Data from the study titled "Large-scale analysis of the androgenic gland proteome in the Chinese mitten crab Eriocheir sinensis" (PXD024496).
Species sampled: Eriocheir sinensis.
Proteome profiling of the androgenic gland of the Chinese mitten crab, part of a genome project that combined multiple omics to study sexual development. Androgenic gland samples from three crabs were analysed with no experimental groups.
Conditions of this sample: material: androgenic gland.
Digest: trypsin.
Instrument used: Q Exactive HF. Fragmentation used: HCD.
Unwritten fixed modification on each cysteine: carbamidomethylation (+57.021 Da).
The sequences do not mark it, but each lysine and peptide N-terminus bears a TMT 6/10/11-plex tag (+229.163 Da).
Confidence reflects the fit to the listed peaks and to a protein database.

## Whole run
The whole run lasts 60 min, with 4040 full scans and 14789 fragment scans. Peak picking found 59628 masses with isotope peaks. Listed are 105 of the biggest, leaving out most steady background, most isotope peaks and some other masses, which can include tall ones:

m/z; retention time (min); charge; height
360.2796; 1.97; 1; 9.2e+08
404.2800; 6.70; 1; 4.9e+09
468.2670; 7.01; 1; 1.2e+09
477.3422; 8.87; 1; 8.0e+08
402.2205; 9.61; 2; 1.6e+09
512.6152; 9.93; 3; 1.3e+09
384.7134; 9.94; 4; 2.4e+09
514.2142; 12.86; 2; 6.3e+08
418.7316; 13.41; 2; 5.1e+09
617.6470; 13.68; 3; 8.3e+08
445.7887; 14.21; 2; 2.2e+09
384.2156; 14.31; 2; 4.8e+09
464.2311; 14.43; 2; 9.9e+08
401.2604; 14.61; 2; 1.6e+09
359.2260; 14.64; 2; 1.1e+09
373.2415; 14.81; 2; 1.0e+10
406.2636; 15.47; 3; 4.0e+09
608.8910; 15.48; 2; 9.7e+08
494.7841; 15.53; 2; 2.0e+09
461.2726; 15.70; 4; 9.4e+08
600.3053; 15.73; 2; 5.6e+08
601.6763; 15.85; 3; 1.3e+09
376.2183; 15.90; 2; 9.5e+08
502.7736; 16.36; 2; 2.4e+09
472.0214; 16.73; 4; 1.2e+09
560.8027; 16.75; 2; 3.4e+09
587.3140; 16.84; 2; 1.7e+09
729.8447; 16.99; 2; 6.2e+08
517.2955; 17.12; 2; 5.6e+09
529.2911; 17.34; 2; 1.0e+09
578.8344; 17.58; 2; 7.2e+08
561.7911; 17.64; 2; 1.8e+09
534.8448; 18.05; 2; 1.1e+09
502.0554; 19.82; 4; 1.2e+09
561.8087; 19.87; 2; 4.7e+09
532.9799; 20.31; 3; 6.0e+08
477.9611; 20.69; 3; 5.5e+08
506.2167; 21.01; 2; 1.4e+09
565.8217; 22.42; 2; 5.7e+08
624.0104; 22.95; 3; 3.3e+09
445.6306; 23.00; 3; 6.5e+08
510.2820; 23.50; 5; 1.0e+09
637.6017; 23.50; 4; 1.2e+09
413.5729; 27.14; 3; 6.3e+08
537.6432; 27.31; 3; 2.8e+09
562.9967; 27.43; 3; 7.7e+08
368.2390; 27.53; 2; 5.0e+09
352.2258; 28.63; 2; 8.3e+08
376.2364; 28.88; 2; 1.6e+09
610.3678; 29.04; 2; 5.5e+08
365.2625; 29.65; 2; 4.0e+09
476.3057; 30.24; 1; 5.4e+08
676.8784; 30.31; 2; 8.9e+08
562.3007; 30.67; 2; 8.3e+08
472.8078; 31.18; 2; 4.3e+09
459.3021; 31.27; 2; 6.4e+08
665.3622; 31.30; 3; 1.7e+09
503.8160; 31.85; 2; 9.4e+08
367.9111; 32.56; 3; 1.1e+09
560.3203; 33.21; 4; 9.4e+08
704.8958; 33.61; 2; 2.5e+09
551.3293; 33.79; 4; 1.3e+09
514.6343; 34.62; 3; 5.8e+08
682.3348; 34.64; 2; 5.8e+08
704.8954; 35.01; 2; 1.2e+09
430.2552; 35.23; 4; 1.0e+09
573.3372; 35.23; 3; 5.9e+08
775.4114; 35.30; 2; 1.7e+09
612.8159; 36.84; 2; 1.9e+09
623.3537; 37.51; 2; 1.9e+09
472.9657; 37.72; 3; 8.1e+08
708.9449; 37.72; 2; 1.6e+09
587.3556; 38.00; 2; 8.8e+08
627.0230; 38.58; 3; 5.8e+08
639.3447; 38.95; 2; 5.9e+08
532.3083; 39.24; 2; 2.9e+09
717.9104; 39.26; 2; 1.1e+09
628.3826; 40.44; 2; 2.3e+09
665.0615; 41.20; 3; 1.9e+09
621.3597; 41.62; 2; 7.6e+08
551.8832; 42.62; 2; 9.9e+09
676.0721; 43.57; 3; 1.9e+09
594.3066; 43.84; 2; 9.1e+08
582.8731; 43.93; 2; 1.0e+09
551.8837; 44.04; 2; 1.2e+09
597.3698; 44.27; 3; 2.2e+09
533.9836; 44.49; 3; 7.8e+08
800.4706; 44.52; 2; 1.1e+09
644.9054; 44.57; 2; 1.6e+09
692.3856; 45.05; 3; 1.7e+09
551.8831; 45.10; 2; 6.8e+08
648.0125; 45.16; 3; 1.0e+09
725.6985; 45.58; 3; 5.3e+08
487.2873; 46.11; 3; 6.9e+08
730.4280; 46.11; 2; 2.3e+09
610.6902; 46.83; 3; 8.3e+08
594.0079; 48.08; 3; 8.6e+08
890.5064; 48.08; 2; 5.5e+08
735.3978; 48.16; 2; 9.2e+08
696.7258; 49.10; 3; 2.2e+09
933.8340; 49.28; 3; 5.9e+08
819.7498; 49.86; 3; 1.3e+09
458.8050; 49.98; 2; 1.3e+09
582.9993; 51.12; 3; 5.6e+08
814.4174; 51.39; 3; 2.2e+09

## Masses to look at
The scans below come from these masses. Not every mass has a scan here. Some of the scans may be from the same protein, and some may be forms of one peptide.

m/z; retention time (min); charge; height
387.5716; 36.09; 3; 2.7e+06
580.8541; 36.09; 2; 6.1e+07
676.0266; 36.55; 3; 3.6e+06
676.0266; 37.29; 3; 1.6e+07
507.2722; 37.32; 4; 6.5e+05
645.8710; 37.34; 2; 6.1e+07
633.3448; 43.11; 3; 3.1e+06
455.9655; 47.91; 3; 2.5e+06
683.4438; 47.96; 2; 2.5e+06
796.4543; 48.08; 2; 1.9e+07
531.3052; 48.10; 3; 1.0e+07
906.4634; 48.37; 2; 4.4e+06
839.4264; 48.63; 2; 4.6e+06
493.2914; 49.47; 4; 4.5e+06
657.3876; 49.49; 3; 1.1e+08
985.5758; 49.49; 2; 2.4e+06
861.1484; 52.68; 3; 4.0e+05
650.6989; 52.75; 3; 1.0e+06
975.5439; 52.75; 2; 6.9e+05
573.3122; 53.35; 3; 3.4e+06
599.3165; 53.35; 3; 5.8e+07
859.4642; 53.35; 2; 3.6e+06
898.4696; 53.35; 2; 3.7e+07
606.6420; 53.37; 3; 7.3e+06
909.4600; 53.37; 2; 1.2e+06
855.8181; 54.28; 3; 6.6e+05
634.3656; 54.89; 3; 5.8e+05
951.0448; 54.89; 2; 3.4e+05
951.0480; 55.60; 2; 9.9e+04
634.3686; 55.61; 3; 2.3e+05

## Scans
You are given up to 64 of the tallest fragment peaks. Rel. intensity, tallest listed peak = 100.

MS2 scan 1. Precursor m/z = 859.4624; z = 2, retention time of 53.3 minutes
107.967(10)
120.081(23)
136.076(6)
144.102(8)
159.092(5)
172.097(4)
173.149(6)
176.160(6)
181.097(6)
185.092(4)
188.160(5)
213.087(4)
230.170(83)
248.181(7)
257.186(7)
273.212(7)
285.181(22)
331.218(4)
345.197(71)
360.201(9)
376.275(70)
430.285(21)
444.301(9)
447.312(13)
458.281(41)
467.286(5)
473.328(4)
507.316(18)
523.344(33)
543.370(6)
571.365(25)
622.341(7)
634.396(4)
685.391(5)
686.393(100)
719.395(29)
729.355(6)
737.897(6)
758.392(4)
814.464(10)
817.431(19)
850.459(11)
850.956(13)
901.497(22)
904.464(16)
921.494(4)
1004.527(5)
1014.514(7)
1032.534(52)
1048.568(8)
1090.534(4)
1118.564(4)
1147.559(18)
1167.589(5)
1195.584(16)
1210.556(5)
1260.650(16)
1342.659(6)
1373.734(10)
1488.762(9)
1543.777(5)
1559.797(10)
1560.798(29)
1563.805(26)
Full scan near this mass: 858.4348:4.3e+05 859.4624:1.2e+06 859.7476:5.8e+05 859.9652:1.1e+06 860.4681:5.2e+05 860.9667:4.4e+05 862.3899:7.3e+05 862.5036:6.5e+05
What each peak is: y1 +K (376.275) | y2 +F (523.344) | y4 +QY (814.464) | y5 +S (901.497) | y7 +DM (1147.559) | y8 +L (1260.650) | y9 +I (1373.734) | b1 +D (345.197) | b2 +I (458.281) | b3 +L (571.365) | b4 +D (686.393) | b5 +M (817.431) | b6 +S (904.464) | b8 +QY (1195.584) | b9 +F (1342.659) | b7-H2O (1014.514) | a2 (430.285) | a3 (543.370) | a8 (1167.589) | precursor-H2O^2+ (850.459) | precursor-NH3^2+ (850.956) | F immonium (120.081) | Y immonium (136.076) | intact tag (230.170)
Hits:
* DILDMSQYFK (prob. 0.99)
Source protein: Carnitine O-acetyltransferase (A0A3S7SHI6, Eriocheir sinensis)

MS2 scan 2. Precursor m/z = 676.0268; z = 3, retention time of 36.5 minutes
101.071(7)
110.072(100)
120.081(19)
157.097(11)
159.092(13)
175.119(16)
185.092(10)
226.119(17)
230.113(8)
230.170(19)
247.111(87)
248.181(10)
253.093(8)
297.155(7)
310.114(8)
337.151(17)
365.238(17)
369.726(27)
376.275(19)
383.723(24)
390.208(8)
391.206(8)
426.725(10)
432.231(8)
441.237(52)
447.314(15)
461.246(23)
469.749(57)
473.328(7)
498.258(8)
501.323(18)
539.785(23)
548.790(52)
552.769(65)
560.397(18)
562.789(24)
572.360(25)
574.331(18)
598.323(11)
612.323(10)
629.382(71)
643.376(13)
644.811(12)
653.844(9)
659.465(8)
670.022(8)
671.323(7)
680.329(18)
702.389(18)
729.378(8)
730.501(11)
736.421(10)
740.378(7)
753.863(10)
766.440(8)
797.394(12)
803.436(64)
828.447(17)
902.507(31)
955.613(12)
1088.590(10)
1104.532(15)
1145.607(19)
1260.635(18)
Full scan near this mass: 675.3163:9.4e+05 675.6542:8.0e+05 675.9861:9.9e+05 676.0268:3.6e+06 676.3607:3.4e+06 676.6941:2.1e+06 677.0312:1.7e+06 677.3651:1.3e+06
What each peak is: y1 +R (175.119) | y3 +TN (390.208) | y4 +A (461.246) | y5 +I (574.331) | y6 +Q (702.389) | y7 +T (803.436) | y8 +V (902.507) | y9 +W (1088.590) | y10 +G (1145.607) | y11 +N[Deamidated] (1260.635) | b3 +GTL (501.323) | b4 +A (572.360) | b5 +G (629.382) | b6 +H (766.440) | b6^2+ (383.723) | b7^2+ +N[Deamidated] (441.237) | b8^2+ +G (469.749) | b9^2+ +W (562.789) | b10^2+ +V (612.323) | b7-H2O^2+ (432.231) | b11-H2O^2+ (653.844) | a3 (473.328) | precursor-H2O^3+ (670.022) | int TQ (230.113) | int HN[Deamidated] (253.093) | int GHN[Deamidated] (310.114) | Q immonium (101.071) | H immonium (110.072) | W immonium (159.092) | intact tag (230.170)
Hits:
* GTLAGHN[Deamidated]GWVTQIATNR (prob. 0.99)
Source protein: Small ribosomal subunit protein RACK1 (A0A0N9EIN2, Eriocheir sinensis)

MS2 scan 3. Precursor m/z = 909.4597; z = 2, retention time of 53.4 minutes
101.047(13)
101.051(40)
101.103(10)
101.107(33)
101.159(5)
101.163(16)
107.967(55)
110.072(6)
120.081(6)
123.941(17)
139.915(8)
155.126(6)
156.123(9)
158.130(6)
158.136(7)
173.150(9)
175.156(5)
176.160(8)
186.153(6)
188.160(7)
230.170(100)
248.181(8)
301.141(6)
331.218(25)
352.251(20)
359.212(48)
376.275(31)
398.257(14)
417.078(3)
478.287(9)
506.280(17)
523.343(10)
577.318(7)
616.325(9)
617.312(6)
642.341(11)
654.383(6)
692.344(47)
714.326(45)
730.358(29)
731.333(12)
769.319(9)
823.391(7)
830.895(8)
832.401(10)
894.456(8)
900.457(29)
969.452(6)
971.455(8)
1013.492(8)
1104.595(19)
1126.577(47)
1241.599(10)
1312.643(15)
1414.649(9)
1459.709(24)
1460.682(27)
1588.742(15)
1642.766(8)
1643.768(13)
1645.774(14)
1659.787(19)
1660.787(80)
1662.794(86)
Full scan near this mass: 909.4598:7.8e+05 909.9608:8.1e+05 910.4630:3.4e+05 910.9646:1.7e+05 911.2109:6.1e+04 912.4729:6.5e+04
What each peak is: y1 +K (376.275) | y2 +F (523.343) | y3 +M (654.383) | y7 (1104.595) | y8 +D[Cation:Na] (1241.599) | y9 +A (1312.643) | y10 +F (1459.709) | y10^2+ (730.358) | b1 +E (359.212) | b2 +F (506.280) | b3 +A (577.318) | b4 +D[Cation:Na] (714.326) | a1 (331.218) | a2 (478.287) | precursor-H2O^2+ (900.457) | F immonium (120.081) | intact tag (230.170)
Hits:
* EFADIYSSMFK with a sodium ion in place of a proton (+21.982 Da) (unlocalised) (prob. 0.90)
Source protein: Elongation factor 2 (EF2, I0CF14, Eriocheir sinensis)

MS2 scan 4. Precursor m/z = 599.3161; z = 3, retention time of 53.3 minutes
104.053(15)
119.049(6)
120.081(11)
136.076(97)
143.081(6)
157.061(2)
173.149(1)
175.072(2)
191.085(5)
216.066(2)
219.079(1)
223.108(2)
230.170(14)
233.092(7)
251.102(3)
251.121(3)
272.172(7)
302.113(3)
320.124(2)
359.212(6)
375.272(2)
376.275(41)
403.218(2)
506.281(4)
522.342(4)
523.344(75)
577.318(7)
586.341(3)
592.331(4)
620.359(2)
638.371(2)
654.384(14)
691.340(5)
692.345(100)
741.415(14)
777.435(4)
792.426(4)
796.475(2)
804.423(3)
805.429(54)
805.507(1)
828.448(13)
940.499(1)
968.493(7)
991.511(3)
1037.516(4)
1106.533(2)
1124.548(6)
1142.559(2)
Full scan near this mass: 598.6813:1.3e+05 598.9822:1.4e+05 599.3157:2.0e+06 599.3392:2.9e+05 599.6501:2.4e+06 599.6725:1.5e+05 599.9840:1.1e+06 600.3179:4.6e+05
Relative to scan 3, the neutral mass is about 21.98 Da lighter. The peaks in common include scan 3's b1, b2, b3, y1, y2 and y3. Moved by the same mass: scan 3's b4 to 692.345.
What each peak is: y1 +K (376.275) | y2 +F (523.344) | y3 +M (654.384) | y4 +S (741.415) | y5 +S (828.448) | y6 +Y (991.511) | b1 +E (359.212) | b2 +F (506.281) | b3 +A (577.318) | b4 +D (692.345) | b5 +I (805.429) | b6 +Y (968.493) | b8 +SS (1142.559) | b7-H2O (1037.516) | b8-H2O (1124.548) | a5 (777.435) | a6 (940.499) | int SS-H2O (157.061) | int SS (175.072) | int SM-CO (191.085) | int SM (219.079) | int YS-CO (223.108) | int YS-H2O (233.092) | int YS (251.102) | M immonium (104.053) | F immonium (120.081) | Y immonium (136.076) | intact tag (230.170)
Hits:
* EFADIYSSMFK (prob. 0.99)
Source protein: Elongation factor 2 (EF2, I0CF14, Eriocheir sinensis)

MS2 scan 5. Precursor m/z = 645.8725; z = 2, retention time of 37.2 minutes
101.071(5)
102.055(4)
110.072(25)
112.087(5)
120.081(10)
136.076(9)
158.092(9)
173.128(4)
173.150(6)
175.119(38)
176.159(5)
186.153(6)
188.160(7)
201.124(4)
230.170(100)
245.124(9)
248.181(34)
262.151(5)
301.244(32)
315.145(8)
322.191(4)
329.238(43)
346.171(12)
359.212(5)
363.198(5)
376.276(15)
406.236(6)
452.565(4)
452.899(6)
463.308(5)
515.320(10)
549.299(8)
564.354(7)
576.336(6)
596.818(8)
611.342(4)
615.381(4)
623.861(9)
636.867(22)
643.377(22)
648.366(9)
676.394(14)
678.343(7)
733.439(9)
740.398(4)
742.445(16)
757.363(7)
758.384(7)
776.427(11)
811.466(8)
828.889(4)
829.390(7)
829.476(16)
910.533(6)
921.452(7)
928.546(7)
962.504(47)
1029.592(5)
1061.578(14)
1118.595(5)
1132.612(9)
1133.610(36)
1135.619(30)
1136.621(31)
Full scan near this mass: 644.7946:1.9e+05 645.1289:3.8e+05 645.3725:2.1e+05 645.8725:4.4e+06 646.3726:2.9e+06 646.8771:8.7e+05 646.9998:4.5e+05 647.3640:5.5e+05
What each peak is: y1 +R (175.119) | y2 +S (262.151) | y3 +T (363.198) | y5 +SV (549.299) | y6 +V (648.366) | y7 +Q (776.427) | y8 +W (962.504) | b1 +V (329.238) | b2 +W (515.320) | b3 +Q (643.377) | b4 +V (742.445) | b5 +S (829.476) | b6 +V (928.546) | b7 +T (1029.592) | y1-NH3 (158.092) | y2-NH3 (245.124) | y3-NH3 (346.171) | b5-H2O (811.466) | b6-H2O (910.533) | a1 (301.244) | a3 (615.381) | precursor-H2O^2+ (636.867) | int VT-CO (173.128) | int VT (201.124) | int WQ (315.145) | Q immonium (101.071) | R-NH3 immonium (112.087) | intact tag (230.170)
Hits:
* VWQVSVTSR (prob. 0.99)
Source protein: Small ribosomal subunit protein RACK1 (A0A0N9EIN2, Eriocheir sinensis)

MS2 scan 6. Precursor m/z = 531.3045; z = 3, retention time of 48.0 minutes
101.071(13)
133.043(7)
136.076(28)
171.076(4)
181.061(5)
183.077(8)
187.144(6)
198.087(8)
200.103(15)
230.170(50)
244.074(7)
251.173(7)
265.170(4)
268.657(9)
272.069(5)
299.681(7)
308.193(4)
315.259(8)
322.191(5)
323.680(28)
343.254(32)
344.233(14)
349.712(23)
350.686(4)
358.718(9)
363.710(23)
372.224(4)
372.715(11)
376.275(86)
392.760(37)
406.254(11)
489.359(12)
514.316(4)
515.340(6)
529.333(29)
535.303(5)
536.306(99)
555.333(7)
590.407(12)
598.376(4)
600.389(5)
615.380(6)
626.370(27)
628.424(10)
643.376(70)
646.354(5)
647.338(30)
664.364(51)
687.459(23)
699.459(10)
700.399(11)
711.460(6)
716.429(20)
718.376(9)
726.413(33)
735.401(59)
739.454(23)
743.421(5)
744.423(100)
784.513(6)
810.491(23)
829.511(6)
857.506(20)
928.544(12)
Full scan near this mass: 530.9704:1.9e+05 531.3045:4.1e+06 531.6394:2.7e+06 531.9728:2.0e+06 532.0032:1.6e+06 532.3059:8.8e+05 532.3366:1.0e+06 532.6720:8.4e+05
What each peak is: y1 +K (376.275) | y2 +C (536.306) | y2^2+ (268.657) | y3 +Q (664.364) | y4 +A (735.401) | b1 +L (343.254) | b2 +W (529.333) | b3 +N (643.376) | b4 +T (744.423) | b5 +L (857.506) | b6 +A (928.544) | y3-H2O (646.354) | y3-NH3 (647.338) | y4-NH3 (718.376) | b4-H2O (726.413) | a1 (315.259) | a3 (615.380) | a4 (716.429) | a5 (829.511) | int AQ (200.103) | Q immonium (101.071) | C(cam) immonium (133.043) | intact tag (230.170)
Hits:
* LWNTLAQCK (prob. 0.99)
Source protein: Small ribosomal subunit protein RACK1 (A0A0N9EIN2, Eriocheir sinensis)

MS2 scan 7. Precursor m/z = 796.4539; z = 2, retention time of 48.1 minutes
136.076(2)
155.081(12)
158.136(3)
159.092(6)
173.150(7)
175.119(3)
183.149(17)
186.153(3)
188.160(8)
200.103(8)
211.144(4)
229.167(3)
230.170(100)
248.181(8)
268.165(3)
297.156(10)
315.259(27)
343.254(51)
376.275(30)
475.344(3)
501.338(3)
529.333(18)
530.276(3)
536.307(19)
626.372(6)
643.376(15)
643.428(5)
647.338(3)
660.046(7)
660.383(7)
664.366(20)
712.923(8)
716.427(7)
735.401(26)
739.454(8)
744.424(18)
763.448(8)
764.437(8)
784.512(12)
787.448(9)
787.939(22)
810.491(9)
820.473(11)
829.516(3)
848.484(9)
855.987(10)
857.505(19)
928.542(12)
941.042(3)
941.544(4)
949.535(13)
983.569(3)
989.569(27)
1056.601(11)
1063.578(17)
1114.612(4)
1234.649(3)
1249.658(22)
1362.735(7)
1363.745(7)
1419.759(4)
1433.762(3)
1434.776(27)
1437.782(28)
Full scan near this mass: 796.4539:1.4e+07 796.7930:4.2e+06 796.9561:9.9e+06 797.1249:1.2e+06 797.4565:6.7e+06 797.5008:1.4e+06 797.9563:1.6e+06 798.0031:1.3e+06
The same neutral mass as scan 6, at another charge and at about the same time. The peaks in common include scan 6's b3, b4, b5, b6, y1, y2, y3 and y4.
What each peak is: y1 +K (376.275) | y2 +C (536.307) | y3 +Q (664.366) | y4 +A (735.401) | y5 +L (848.484) | y6 +T (949.535) | y7 +N (1063.578) | y8 +W (1249.658) | b1 +L (343.254) | b2 +W (529.333) | b3 +N (643.376) | b4 +T (744.424) | b5 +L (857.505) | b6 +A (928.542) | b7 +Q (1056.601) | y3-NH3 (647.338) | a1 (315.259) | a2 (501.338) | a4 (716.427) | a5 (829.516) | precursor-H2O^2+ (787.448) | precursor-NH3^2+ (787.939) | int AQ (200.103) | W immonium (159.092) | intact tag (230.170)
Hits:
* LWNTLAQCK (prob. 0.99)
Source protein: Small ribosomal subunit protein RACK1 (A0A0N9EIN2, Eriocheir sinensis)

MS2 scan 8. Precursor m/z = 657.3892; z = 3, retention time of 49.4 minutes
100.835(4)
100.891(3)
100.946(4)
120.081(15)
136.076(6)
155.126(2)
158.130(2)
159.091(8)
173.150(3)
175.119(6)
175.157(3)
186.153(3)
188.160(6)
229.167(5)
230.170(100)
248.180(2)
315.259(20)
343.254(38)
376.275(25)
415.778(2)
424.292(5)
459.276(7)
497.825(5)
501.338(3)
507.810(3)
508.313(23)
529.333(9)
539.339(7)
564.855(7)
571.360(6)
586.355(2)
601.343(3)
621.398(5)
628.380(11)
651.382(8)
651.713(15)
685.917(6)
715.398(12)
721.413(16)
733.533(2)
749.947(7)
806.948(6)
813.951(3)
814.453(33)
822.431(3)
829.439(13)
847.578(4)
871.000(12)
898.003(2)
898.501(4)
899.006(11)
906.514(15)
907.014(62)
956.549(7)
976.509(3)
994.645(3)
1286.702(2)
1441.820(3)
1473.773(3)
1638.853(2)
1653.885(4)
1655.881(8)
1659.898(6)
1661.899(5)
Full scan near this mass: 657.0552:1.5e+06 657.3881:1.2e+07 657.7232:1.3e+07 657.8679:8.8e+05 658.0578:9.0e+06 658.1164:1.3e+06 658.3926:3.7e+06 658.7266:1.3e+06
What each peak is: y1 +K (376.275) | y2 +K (733.533) | y3 +N (847.578) | y3^2+ (424.292) | y4 +F (994.645) | y4^2+ (497.825) | y5^2+ +F (571.360) | y6^2+ +N (628.380) | y8 +GE (1441.820) | y8^2+ (721.413) | y9^2+ +W (814.453) | b1 +L (343.254) | b2 +W (529.333) | b3 +G (586.355) | b4 +E (715.398) | b5 +N (829.439) | b6 +F (976.509) | y3-NH3^2+ (415.778) | a1 (315.259) | a2 (501.338) | precursor-H2O^3+ (651.382) | precursor-NH3^3+ (651.713) | F immonium (120.081) | W immonium (159.091) | intact tag (230.170)
Hits:
* LWGENFFNKK (prob. 0.99)
Source protein: Elongation factor 2 (EF2, I0CF14, Eriocheir sinensis)

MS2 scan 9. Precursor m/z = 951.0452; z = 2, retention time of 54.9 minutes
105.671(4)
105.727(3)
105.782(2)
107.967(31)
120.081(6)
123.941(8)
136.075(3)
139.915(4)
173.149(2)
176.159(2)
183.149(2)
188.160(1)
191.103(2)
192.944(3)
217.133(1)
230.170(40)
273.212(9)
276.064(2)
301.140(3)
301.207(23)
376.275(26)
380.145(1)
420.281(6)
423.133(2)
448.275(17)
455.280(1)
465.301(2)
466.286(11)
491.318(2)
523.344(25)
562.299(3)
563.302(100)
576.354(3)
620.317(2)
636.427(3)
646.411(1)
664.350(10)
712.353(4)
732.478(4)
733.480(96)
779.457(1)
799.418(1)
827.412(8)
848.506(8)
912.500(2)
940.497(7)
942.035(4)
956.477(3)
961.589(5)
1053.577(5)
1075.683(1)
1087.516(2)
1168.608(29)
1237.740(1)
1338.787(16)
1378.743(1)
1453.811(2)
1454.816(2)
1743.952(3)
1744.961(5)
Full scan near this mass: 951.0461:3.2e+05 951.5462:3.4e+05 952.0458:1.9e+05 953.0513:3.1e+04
What each peak is: y1 +K (376.275) | y2 +F (523.344) | y3 +I (636.427) | y4 +P (733.480) | y5 +D (848.506) | y6 +L (961.589) | y8 +YI (1237.740) | y9 +T (1338.787) | y10 +N[Deamidated] (1453.811) | b1 +A (301.207) | b2 +F (448.275) | b3 +N[Deamidated] (563.302) | b4 +T (664.350) | b5 +Y (827.412) | b6 +I (940.497) | b7 +L (1053.577) | b8 +D (1168.608) | b10 +PI (1378.743) | a1 (273.212) | a2 (420.281) | a5 (799.418) | a6 (912.500) | precursor-H2O^2+ (942.035) | int N[Deamidated]TY (380.145) | F immonium (120.081) | Y immonium (136.075) | intact tag (230.170) | y10 13C (1454.816)
Hits:
* AFN[Deamidated]TYILDPIFK (prob. 0.99)
Source protein: Elongation factor 2 (EF2, I0CF14, Eriocheir sinensis)

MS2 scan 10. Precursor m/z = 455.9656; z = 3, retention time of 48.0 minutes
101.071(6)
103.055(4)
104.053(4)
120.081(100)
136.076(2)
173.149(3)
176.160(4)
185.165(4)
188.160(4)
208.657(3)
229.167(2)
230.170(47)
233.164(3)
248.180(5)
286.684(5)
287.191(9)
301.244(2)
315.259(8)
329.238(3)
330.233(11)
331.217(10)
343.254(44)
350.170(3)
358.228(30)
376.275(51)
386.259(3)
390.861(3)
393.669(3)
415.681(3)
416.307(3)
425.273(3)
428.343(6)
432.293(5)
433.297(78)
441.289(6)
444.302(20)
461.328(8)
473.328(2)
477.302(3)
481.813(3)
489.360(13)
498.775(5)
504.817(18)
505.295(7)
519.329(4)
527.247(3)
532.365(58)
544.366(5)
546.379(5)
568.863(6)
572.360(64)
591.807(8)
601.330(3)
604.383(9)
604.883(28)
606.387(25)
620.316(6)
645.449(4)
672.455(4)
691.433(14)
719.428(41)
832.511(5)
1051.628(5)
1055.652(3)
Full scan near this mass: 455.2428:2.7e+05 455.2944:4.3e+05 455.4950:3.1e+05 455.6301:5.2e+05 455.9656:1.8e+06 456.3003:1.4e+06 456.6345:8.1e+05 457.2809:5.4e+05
What each peak is: y1 +K (376.275) | y2 +G (433.297) | y3 +V (532.365) | y4 +I (645.449) | b1 +T (331.217) | b2 +I (444.302) | b3 +Q (572.360) | b4 +F (719.428) | b5 +I (832.511) | a2 (416.307) | a3 (544.366) | a4 (691.433) | Q immonium (101.071) | F immonium (120.081) | intact tag (230.170)
Hits:
* TIQFIVGK via the M+2 peak (prob. 0.99)
Source protein: Carnitine O-acetyltransferase (A0A3S7SHI6, Eriocheir sinensis)

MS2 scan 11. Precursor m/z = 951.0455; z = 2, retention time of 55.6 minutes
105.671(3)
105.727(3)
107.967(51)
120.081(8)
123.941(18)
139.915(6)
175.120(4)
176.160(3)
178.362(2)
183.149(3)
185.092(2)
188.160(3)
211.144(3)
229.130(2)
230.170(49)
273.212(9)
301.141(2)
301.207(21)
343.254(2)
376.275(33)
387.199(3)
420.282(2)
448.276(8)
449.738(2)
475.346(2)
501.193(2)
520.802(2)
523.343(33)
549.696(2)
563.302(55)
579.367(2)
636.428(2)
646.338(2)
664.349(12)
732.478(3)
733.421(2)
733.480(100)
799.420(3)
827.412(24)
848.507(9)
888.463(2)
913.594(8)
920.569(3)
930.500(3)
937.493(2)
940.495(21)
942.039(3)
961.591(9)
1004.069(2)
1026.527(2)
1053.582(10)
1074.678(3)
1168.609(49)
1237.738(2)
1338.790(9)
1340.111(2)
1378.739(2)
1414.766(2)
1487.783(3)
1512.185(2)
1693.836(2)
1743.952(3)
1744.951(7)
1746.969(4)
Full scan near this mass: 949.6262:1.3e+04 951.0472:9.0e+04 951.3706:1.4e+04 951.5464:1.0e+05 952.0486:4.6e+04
Same precursor as scan 9. The peaks in common include scan 9's y1, y2, y3, y4, y5, y6, y8 and y9.
What each peak is: y1 +K (376.275) | y2 +F (523.343) | y3 +I (636.428) | y4 +P (733.480) | y5 +D (848.507) | y6 +L (961.591) | y7 +I (1074.678) | y8 +Y (1237.738) | y9 +T (1338.790) | b1 +A (301.207) | b2 +F (448.276) | b3 +N[Deamidated] (563.302) | b4 +T (664.349) | b5 +Y (827.412) | b6 +I (940.495) | b7 +L (1053.582) | b8 +D (1168.609) | b10 +PI (1378.739) | b4-H2O (646.338) | a1 (273.212) | a2 (420.282) | a5 (799.420) | precursor-H2O^2+ (942.039) | int PI-CO (183.149) | int PI (211.144) | F immonium (120.081) | intact tag (230.170)
Hits:
* AFN[Deamidated]TYILDPIFK (prob. 0.99)
Source protein: Elongation factor 2 (EF2, I0CF14, Eriocheir sinensis)

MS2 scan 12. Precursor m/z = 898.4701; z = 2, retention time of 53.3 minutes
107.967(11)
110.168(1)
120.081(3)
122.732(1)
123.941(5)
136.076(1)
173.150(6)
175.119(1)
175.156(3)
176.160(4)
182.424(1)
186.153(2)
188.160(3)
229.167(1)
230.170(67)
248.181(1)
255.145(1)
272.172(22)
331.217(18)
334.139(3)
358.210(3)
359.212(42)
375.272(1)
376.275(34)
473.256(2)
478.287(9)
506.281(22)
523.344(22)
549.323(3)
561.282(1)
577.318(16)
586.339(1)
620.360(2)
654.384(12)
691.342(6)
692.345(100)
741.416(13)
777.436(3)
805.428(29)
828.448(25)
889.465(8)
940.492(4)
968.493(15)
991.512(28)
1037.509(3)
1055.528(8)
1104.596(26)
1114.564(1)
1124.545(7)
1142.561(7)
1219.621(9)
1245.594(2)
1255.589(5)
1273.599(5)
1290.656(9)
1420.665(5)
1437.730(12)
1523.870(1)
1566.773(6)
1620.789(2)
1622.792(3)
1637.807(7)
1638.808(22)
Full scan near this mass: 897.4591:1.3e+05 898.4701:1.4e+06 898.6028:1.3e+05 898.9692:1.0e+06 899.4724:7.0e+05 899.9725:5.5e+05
The same neutral mass as scan 4, in a different charge state and at about the same time. Recurring here: that scan's b6, b8, y1, y2, y3, y4, y5 and y6.
What each peak is: y1 +K (376.275) | y2 +F (523.344) | y3 +M (654.384) | y4 +S (741.416) | y5 +S (828.448) | y6 +Y (991.512) | y7 +I (1104.596) | y8 +D (1219.621) | y9 +A (1290.656) | y10 +F (1437.730) | b1 +E (359.212) | b2 +F (506.281) | b3 +A (577.318) | b4 +D (692.345) | b5 +I (805.428) | b6 +Y (968.493) | b7 +S (1055.528) | b8 +S (1142.561) | b9 +M (1273.599) | b10 +F (1420.665) | b7-H2O (1037.509) | b8-H2O (1124.545) | b9-H2O (1255.589) | a1 (331.217) | a2 (478.287) | a3 (549.323) | a5 (777.436) | a6 (940.492) | a8 (1114.564) | a9 (1245.594) | precursor-H2O^2+ (889.465) | int FAD (334.139) | F immonium (120.081) | Y immonium (136.076) | intact tag (230.170)
Hits:
* EFADIYSSMFK (prob. 0.99)
Source protein: Elongation factor 2 (EF2, I0CF14, Eriocheir sinensis)

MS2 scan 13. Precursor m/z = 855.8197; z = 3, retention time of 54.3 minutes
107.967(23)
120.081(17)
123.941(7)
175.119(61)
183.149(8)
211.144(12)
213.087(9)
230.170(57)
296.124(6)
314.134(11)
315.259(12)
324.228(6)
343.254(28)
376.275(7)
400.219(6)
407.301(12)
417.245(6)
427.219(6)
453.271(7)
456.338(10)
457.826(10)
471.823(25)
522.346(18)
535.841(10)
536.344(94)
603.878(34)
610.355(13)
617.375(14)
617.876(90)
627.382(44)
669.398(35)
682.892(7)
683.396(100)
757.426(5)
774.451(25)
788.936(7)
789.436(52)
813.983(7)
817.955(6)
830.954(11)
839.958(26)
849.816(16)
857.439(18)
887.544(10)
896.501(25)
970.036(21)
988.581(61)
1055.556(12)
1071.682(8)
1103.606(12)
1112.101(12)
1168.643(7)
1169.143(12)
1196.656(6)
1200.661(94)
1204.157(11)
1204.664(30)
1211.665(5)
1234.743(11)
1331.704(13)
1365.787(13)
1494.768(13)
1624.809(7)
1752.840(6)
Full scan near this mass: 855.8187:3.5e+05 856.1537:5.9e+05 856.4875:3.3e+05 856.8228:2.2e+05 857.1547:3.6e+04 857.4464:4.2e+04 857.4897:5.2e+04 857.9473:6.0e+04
What each peak is: y1 +R (175.119) | y3 +LE (417.245) | y5 +PL (627.382) | y6 +F (774.451) | y8 +TL (988.581) | y9 +N[Deamidated] (1103.606) | y10 +P (1200.661) | y11 +M (1331.704) | y12 +Y (1494.768) | y14 +EE (1752.840) | y15^2+ +K (1055.556) | y16^2+ +L (1112.101) | b1 +I (343.254) | b2 +L (456.338) | b3^2+ +K (407.301) | b4^2+ +E (471.823) | b5 +E (1071.682) | b5^2+ (536.344) | b6 +Y (1234.743) | b6^2+ (617.876) | b7 +M (1365.787) | b7^2+ (683.396) | b9^2+ +PN[Deamidated] (789.436) | b10^2+ +T (839.958) | b11^2+ +L (896.501) | b12^2+ +F (970.036) | y3-NH3 (400.219) | y5-NH3 (610.355) | y6-NH3 (757.426) | b10-H2O^2+ (830.954) | a1 (315.259) | precursor-H2O^3+ (849.816) | int PL-CO (183.149) | int PL (211.144) | int PN[Deamidated] (213.087) | int PN[Deamidated]T-H2O (296.124) | int PN[Deamidated]T (314.134) | int PLL (324.228) | int PN[Deamidated]TL (427.219) | int PLLE (453.271) | F immonium (120.081) | intact tag (230.170)
Hits:
* ILKEEYMPN[Deamidated]TLFPLLER (prob. 0.99)
Source protein: glutathione transferase (PGDS, I6LWU2, Eriocheir sinensis)

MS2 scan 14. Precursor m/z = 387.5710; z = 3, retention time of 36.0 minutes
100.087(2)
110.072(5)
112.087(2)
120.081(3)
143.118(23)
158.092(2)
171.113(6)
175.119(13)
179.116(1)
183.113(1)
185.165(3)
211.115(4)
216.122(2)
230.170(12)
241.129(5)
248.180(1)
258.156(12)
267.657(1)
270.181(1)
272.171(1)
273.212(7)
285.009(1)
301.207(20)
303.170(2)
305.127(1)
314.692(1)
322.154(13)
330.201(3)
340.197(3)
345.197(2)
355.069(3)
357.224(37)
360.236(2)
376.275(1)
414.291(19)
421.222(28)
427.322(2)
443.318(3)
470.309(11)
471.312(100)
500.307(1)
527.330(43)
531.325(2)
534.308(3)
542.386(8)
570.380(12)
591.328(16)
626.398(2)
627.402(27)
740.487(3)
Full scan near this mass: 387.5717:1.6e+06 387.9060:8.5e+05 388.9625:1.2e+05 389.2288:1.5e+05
What each peak is: y1 +R (175.119) | y2 +M[Oxidation] (322.154) | y3 +V (421.222) | y3^2+ (211.115) | y4 +L (534.308) | y4^2+ (267.657) | y5 +G (591.328) | b1 +A (301.207) | b2 +L (414.291) | b3 +G (471.312) | b4 +V (570.380) | b5 +G (627.402) | b6 +L (740.487) | y1-NH3 (158.092) | y2-CH4SO (258.156) | y2-NH3 (305.127) | y3-CH4SO (357.224) | y3-CH4SO^2+ (179.116) | y4-CH4SO (470.309) | y5-CH4SO (527.330) | y6-CH4SO (626.398) | a1 (273.212) | a3 (443.318) | a4 (542.386) | int LG-CO (143.118) | int LG (171.113) | int LGV (270.181) | R-NH3 immonium (112.087) | intact tag (230.170)
Hits:
* ALGVGLVM[Oxidation]R (prob. 0.99)
Source protein: Fatty acid binding protein (FABP, F1B289, Eriocheir sinensis)

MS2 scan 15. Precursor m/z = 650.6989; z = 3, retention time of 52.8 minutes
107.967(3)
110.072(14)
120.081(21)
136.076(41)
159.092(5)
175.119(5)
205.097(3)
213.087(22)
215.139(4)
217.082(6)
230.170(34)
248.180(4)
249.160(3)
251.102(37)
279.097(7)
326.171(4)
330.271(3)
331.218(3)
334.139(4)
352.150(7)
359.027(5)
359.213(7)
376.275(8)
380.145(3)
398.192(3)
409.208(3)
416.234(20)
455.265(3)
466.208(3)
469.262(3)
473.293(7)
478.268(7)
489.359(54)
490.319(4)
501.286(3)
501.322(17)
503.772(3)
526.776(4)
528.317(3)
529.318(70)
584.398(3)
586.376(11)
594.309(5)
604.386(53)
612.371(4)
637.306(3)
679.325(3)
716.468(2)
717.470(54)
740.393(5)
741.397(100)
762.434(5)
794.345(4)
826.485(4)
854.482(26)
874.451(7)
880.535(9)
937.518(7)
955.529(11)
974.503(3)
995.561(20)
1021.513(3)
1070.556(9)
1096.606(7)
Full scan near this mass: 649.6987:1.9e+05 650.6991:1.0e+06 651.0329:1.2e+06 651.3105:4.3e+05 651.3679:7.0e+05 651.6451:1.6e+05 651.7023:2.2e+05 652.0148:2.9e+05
What each peak is: y2 +KL (489.359) | y3 +D (604.386) | y4 +L (717.470) | y5 +Y (880.535) | y6 +N[Deamidated] (995.561) | y7 +T (1096.606) | b1 +E (359.213) | b2 +G (416.234) | b3 +L (529.318) | b5 +PD (741.397) | b6 +L (854.482) | b7 +T (955.529) | b8 +N[Deamidated] (1070.556) | y3-H2O (586.376) | b7-H2O (937.518) | a1 (331.218) | a3 (501.322) | a6 (826.485) | int PD (213.087) | int LT (215.139) | int TN[Deamidated] (217.082) | int N[Deamidated]Y-CO (251.102) | int N[Deamidated]Y (279.097) | int LPD (326.171) | int TN[Deamidated]Y (380.145) | int DK (473.293) | Y immonium (136.076) | intact tag (230.170)
Hits:
* EGLPDLTN[Deamidated]YLDKL (prob. 0.99)
Source protein: Elongation factor 2 (EF2, I0CF14, Eriocheir sinensis)

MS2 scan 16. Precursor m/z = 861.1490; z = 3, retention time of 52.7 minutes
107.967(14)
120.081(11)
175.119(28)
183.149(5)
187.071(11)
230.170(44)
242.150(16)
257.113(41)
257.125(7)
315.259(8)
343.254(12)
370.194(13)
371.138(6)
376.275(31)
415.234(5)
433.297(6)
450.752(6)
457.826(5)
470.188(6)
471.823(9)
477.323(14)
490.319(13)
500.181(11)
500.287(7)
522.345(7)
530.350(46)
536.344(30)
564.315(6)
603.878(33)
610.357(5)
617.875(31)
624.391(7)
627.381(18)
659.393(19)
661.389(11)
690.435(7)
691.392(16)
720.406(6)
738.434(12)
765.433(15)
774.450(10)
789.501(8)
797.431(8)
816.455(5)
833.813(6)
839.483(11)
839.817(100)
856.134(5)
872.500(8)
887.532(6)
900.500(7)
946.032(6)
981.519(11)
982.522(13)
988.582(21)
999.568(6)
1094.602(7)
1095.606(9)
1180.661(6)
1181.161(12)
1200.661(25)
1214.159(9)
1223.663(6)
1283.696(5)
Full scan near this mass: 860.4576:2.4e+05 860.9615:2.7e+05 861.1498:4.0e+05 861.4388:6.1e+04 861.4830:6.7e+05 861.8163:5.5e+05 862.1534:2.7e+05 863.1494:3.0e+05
Against scan 13, this peptide measures about 15.99 Da heavier. The peaks in common include scan 13's b4^2+, b5^2+, b6^2+, y1, y5, y6, y8 and y10. Moved by the same mass, divided by the ion's charge: scan 13's b7^2+ to 691.392, b9^2+ to 797.431.
What each peak is: y1 +R (175.119) | y5 (627.381) | y6 +F (774.450) | y7 +L (887.532) | y8 +T (988.582) | y10 +PN[Deamidated] (1200.661) | b1 +I (343.254) | b4^2+ +LKE (471.823) | b5^2+ +E (536.344) | b6^2+ +Y (617.875) | b7^2+ +M[Oxidation] (691.392) | b9^2+ +PN[Deamidated] (797.431) | y5-NH3 (610.357) | y11-CH4SO (1283.696) | a1 (315.259) | precursor-CH4SO^3+ (839.817) | F immonium (120.081) | intact tag (230.170)
Hits:
* ILKEEYM[Oxidation]PN[Deamidated]TLFPLLER (prob. 0.98)
Source protein: glutathione transferase (PGDS, I6LWU2, Eriocheir sinensis)

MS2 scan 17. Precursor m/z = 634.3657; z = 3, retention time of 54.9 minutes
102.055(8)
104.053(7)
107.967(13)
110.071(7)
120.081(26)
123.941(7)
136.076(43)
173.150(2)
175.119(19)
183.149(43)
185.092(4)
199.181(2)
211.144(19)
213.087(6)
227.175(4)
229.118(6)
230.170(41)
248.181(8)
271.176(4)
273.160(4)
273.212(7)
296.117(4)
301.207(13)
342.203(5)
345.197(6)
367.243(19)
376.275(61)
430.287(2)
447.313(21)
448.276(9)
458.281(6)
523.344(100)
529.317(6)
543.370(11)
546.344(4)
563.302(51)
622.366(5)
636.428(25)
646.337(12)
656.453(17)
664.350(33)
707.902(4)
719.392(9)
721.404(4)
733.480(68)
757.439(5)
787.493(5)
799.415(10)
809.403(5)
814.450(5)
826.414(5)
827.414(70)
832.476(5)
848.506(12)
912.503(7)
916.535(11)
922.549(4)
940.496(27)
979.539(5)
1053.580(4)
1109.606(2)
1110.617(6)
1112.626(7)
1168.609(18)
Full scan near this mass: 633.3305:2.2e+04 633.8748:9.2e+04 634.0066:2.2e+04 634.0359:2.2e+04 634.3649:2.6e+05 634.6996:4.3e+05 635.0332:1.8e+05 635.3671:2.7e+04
The same neutral mass as scan 9, in a different charge state and at about the same time. Shared peaks include scan 9's b6, b7, b8, y1, y2, y3, y4 and y5.
What each peak is: y1 +K (376.275) | y2 +F (523.344) | y3 +I (636.428) | y4 +P (733.480) | y4^2+ (367.243) | y5 +D (848.506) | b1 +A (301.207) | b2 +F (448.276) | b3 +N[Deamidated] (563.302) | b4 +T (664.350) | b5 +Y (827.414) | b6 +I (940.496) | b7 +L (1053.580) | b8 +D (1168.609) | b4-H2O (646.337) | b5-H2O (809.403) | a1 (273.212) | a5 (799.415) | a6 (912.503) | int PI-CO (183.149) | int DP-CO (185.092) | int IL-CO (199.181) | int PI (211.144) | int DP (213.087) | int IL (227.175) | int LD (229.118) | int ILD (342.203) | F immonium (120.081) | Y immonium (136.076) | intact tag (230.170)
Hits:
* AFN[Deamidated]TYILDPIFK (prob. 0.99)
Source protein: Elongation factor 2 (EF2, I0CF14, Eriocheir sinensis)

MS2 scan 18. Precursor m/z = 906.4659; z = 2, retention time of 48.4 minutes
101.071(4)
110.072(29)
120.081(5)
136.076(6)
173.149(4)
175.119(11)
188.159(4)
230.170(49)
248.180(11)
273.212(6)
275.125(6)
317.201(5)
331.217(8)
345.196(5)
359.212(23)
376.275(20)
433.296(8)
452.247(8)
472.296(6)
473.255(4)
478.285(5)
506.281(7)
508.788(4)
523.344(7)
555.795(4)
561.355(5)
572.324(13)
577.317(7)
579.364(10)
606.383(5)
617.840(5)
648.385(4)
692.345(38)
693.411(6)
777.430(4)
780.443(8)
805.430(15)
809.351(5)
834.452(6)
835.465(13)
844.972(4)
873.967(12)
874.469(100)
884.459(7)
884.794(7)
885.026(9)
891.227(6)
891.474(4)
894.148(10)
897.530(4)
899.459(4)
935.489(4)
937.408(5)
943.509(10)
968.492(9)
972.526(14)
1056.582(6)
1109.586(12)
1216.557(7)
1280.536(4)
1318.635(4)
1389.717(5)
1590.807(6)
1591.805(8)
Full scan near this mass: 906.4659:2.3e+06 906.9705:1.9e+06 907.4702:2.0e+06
Compared with scan 4, this peptide measures about 15.99 Da heavier. Recurring here: scan 4's b1, b2, b3, b4, b5, b6, y1 and y2.
What each peak is: y1 +K (376.275) | y2 +F (523.344) | b1 +E (359.212) | b2 +F (506.281) | b3 +A (577.317) | b4 +D (692.345) | b5 +I (805.430) | b6 +Y (968.492) | y3-CH4SO (606.383) | y4-CH4SO (693.411) | y5-CH4SO (780.443) | y6-CH4SO (943.509) | y10-CH4SO (1389.717) | a1 (331.217) | a2 (478.285) | a5 (777.430) | precursor-CH4SO^2+ (874.469) | F immonium (120.081) | Y immonium (136.076) | intact tag (230.170)
Hits:
* EFADIYSSM[Oxidation]FK (prob. 0.99)
Source protein: Elongation factor 2 (EF2, I0CF14, Eriocheir sinensis)

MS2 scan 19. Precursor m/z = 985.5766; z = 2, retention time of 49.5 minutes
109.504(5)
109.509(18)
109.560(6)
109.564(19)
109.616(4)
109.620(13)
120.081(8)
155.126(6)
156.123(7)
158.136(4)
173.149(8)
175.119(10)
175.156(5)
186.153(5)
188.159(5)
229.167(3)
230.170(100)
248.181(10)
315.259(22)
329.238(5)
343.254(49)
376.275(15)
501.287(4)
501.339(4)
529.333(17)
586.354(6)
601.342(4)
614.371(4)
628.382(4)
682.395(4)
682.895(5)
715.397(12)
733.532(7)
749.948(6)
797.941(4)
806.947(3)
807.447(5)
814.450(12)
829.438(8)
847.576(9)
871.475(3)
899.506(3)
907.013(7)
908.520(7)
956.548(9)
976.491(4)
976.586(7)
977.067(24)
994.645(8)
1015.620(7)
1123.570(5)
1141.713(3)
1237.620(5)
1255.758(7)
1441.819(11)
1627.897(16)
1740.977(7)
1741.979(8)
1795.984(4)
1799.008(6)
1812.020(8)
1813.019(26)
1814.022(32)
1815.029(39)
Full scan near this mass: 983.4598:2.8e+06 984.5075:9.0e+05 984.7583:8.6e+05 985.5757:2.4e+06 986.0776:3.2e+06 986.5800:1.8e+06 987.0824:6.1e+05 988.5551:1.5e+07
The same neutral mass as scan 8, in a different charge state and at about the same time. The peaks in common include that scan's b5, y1, y2, y3, y4, y6^2+, y8 and y9^2+.
What each peak is: y1 +K (376.275) | y2 +K (733.532) | y3 +N (847.576) | y4 +F (994.645) | y5 +F (1141.713) | y6 +N (1255.758) | y6^2+ (628.382) | y8 +GE (1441.819) | y9 +W (1627.897) | y9^2+ (814.450) | b1 +L (343.254) | b2 +W (529.333) | b3 +G (586.354) | b4 +E (715.397) | b5 +N (829.438) | b7 +FF (1123.570) | b8 +N (1237.620) | b9^2+ +K (797.941) | a1 (315.259) | a2 (501.339) | precursor-NH3^2+ (977.067) | F immonium (120.081) | intact tag (230.170)
Hits:
* LWGENFFNKK (prob. 0.99)
Source protein: Elongation factor 2 (EF2, I0CF14, Eriocheir sinensis)

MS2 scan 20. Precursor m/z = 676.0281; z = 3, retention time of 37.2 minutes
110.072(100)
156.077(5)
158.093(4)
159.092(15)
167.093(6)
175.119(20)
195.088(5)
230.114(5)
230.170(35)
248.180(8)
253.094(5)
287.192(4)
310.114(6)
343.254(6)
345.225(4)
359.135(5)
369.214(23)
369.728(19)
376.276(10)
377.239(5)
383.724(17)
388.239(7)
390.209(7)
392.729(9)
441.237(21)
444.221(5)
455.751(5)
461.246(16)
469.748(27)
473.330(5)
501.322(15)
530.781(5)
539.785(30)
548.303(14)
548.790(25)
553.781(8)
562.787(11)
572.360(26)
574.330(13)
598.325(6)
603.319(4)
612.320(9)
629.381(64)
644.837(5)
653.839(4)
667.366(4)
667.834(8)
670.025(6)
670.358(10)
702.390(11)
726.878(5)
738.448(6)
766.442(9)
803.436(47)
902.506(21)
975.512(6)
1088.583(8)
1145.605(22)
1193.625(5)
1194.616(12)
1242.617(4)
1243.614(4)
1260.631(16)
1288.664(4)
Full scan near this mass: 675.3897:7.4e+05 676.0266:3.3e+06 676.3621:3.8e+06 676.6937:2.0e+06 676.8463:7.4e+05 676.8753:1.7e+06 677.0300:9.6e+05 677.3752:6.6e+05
Same precursor as scan 2. Shared peaks include scan 2's y4, y5, y6, y7, y8, y9, y10 and y11.
What each peak is: y1 +R (175.119) | y3 +TN (390.209) | y4 +A (461.246) | y5 +I (574.330) | y6 +Q (702.390) | y7 +T (803.436) | y8 +V (902.506) | y9 +W (1088.583) | y10 +G (1145.605) | y11 +N[Deamidated] (1260.631) | b1 +G (287.192) | b2 +T (388.239) | b3 +L (501.322) | b4 +A (572.360) | b5 +G (629.381) | b6 +H (766.442) | b6^2+ (383.724) | b7^2+ +N[Deamidated] (441.237) | b8^2+ +G (469.748) | b9^2+ +W (562.787) | b10^2+ +V (612.320) | b12^2+ +TQ (726.878) | y1-NH3 (158.093) | y4-NH3 (444.221) | y11-H2O (1242.617) | y11-NH3 (1243.614) | b9-H2O^2+ (553.781) | b10-H2O^2+ (603.319) | b11-H2O^2+ (653.839) | a3 (473.330) | a6 (738.448) | precursor-H2O^3+ (670.025) | int GH-CO (167.093) | int GH (195.088) | int TQ (230.114) | int HN[Deamidated] (253.094) | int GHN[Deamidated] (310.114) | int N[Deamidated]GW (359.135) | H immonium (110.072) | W immonium (159.092) | intact tag (230.170) | precursor-H2O^3+ 13C (670.358)
Hits:
* GTLAGHN[Deamidated]GWVTQIATNR (prob. 0.99)
Source protein: Small ribosomal subunit protein RACK1 (A0A0N9EIN2, Eriocheir sinensis)

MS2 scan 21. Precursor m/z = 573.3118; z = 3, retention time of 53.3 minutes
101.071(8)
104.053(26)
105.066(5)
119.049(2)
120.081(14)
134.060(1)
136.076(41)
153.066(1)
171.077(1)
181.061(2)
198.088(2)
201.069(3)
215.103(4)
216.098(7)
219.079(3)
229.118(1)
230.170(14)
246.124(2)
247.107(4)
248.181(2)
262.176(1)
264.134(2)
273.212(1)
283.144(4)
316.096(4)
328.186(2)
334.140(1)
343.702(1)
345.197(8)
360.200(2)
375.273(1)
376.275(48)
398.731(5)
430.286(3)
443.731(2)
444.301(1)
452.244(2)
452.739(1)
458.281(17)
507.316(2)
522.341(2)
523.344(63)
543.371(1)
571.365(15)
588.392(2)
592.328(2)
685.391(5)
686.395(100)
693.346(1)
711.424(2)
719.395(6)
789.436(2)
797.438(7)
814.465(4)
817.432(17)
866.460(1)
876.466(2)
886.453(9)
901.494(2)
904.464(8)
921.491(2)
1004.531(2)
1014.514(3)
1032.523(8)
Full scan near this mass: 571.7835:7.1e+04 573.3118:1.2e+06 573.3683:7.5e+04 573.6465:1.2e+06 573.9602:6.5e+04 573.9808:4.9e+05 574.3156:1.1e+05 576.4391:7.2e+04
The same neutral mass as scan 1, at another charge and at about the same time. Shared peaks include that scan's b3, b4, b5, b6, y1, y2, y4 and y5.
What each peak is: y1 +K (376.275) | y2 +F (523.344) | y2^2+ (262.176) | y4 +QY (814.465) | y5 +S (901.494) | b1 +D (345.197) | b2 +I (458.281) | b3 +L (571.365) | b4 +D (686.395) | b5 +M (817.432) | b6 +S (904.464) | b7 +Q (1032.523) | y4-NH3 (797.438) | b6-H2O (886.453) | b7-H2O (1014.514) | a2 (430.286) | a3 (543.371) | a5 (789.436) | a6 (876.466) | a7 (1004.531) | int SQ-H2O (198.088) | int MS-H2O (201.069) | int SQ (216.098) | int MS (219.079) | int LD (229.118) | Q immonium (101.071) | M immonium (104.053) | F immonium (120.081) | Y immonium (136.076) | intact tag (230.170)
Hits:
* DILDMSQYFK (prob. 0.99)
Source protein: Carnitine O-acetyltransferase (A0A3S7SHI6, Eriocheir sinensis)

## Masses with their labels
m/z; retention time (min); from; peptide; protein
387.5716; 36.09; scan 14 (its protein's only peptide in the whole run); ALGVGLVM[Oxidation]R; FABP (rests on one peptide)
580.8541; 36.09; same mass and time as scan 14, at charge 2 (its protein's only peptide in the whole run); ALGVGLVM[Oxidation]R; FABP (rests on one peptide)
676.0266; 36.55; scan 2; GTLAGHN[Deamidated]GWVTQIATNR; Small ribosomal subunit protein RACK1 (A0A0N9EIN2)
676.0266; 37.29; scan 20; GTLAGHN[Deamidated]GWVTQIATNR; Small ribosomal subunit protein RACK1 (A0A0N9EIN2)
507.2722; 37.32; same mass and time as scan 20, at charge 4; GTLAGHN[Deamidated]GWVTQIATNR; Small ribosomal subunit protein RACK1 (A0A0N9EIN2)
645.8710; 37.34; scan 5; VWQVSVTSR; Small ribosomal subunit protein RACK1 (A0A0N9EIN2)
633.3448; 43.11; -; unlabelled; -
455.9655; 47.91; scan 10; TIQFIVGK via the M+2 peak; Carnitine O-acetyltransferase (A0A3S7SHI6)
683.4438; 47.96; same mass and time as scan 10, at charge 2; TIQFIVGK via the M+2 peak; Carnitine O-acetyltransferase (A0A3S7SHI6)
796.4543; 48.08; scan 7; LWNTLAQCK; Small ribosomal subunit protein RACK1 (A0A0N9EIN2)
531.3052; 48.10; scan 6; LWNTLAQCK; Small ribosomal subunit protein RACK1 (A0A0N9EIN2)
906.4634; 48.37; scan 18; EFADIYSSM[Oxidation]FK; EF2
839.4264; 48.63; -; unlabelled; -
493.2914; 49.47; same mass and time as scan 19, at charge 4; LWGENFFNKK; EF2
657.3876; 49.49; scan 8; LWGENFFNKK; EF2
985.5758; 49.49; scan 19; LWGENFFNKK; EF2
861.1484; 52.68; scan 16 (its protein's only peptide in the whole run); ILKEEYM[Oxidation]PN[Deamidated]TLFPLLER; PGDS (rests on one peptide)
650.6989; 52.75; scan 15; EGLPDLTN[Deamidated]YLDKL; EF2
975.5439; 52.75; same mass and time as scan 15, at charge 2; EGLPDLTN[Deamidated]YLDKL; EF2
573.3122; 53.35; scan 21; DILDMSQYFK; Carnitine O-acetyltransferase (A0A3S7SHI6)
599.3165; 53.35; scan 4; EFADIYSSMFK; EF2
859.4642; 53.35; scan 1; DILDMSQYFK; Carnitine O-acetyltransferase (A0A3S7SHI6)
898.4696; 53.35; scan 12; EFADIYSSMFK; EF2
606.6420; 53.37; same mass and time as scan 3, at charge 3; EFADIYSSMFK with a sodium ion in place of a proton (+21.982 Da) (unlocalised); EF2
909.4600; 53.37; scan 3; EFADIYSSMFK with a sodium ion in place of a proton (+21.982 Da) (unlocalised); EF2
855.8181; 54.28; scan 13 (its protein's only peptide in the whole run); ILKEEYMPN[Deamidated]TLFPLLER; PGDS (rests on one peptide)
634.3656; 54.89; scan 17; AFN[Deamidated]TYILDPIFK; EF2
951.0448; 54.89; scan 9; AFN[Deamidated]TYILDPIFK; EF2
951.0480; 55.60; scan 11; AFN[Deamidated]TYILDPIFK; EF2
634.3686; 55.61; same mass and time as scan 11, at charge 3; AFN[Deamidated]TYILDPIFK; EF2

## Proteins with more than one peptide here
- Scans 1, 10 and 21: 2 peptides of Carnitine O-acetyltransferase (A0A3S7SHI6, Eriocheir sinensis). These scans cover residues 174-183 and 332-339 of its 642 residues.
- Scans 2, 5, 6, 7 and 20: 3 peptides of Small ribosomal subunit protein RACK1 (A0A0N9EIN2, Eriocheir sinensis). These scans cover residues 9-25, 131-139 and 309-317 of its 318 residues.
- Scans 3, 4, 8, 9, 11, 12, 15, 17, 18 and 19: 4 peptides of Elongation factor 2 (EF2, I0CF14, Eriocheir sinensis). These scans cover residues 230-240, 250-259, 274-285 and 834-846 of its 846 residues.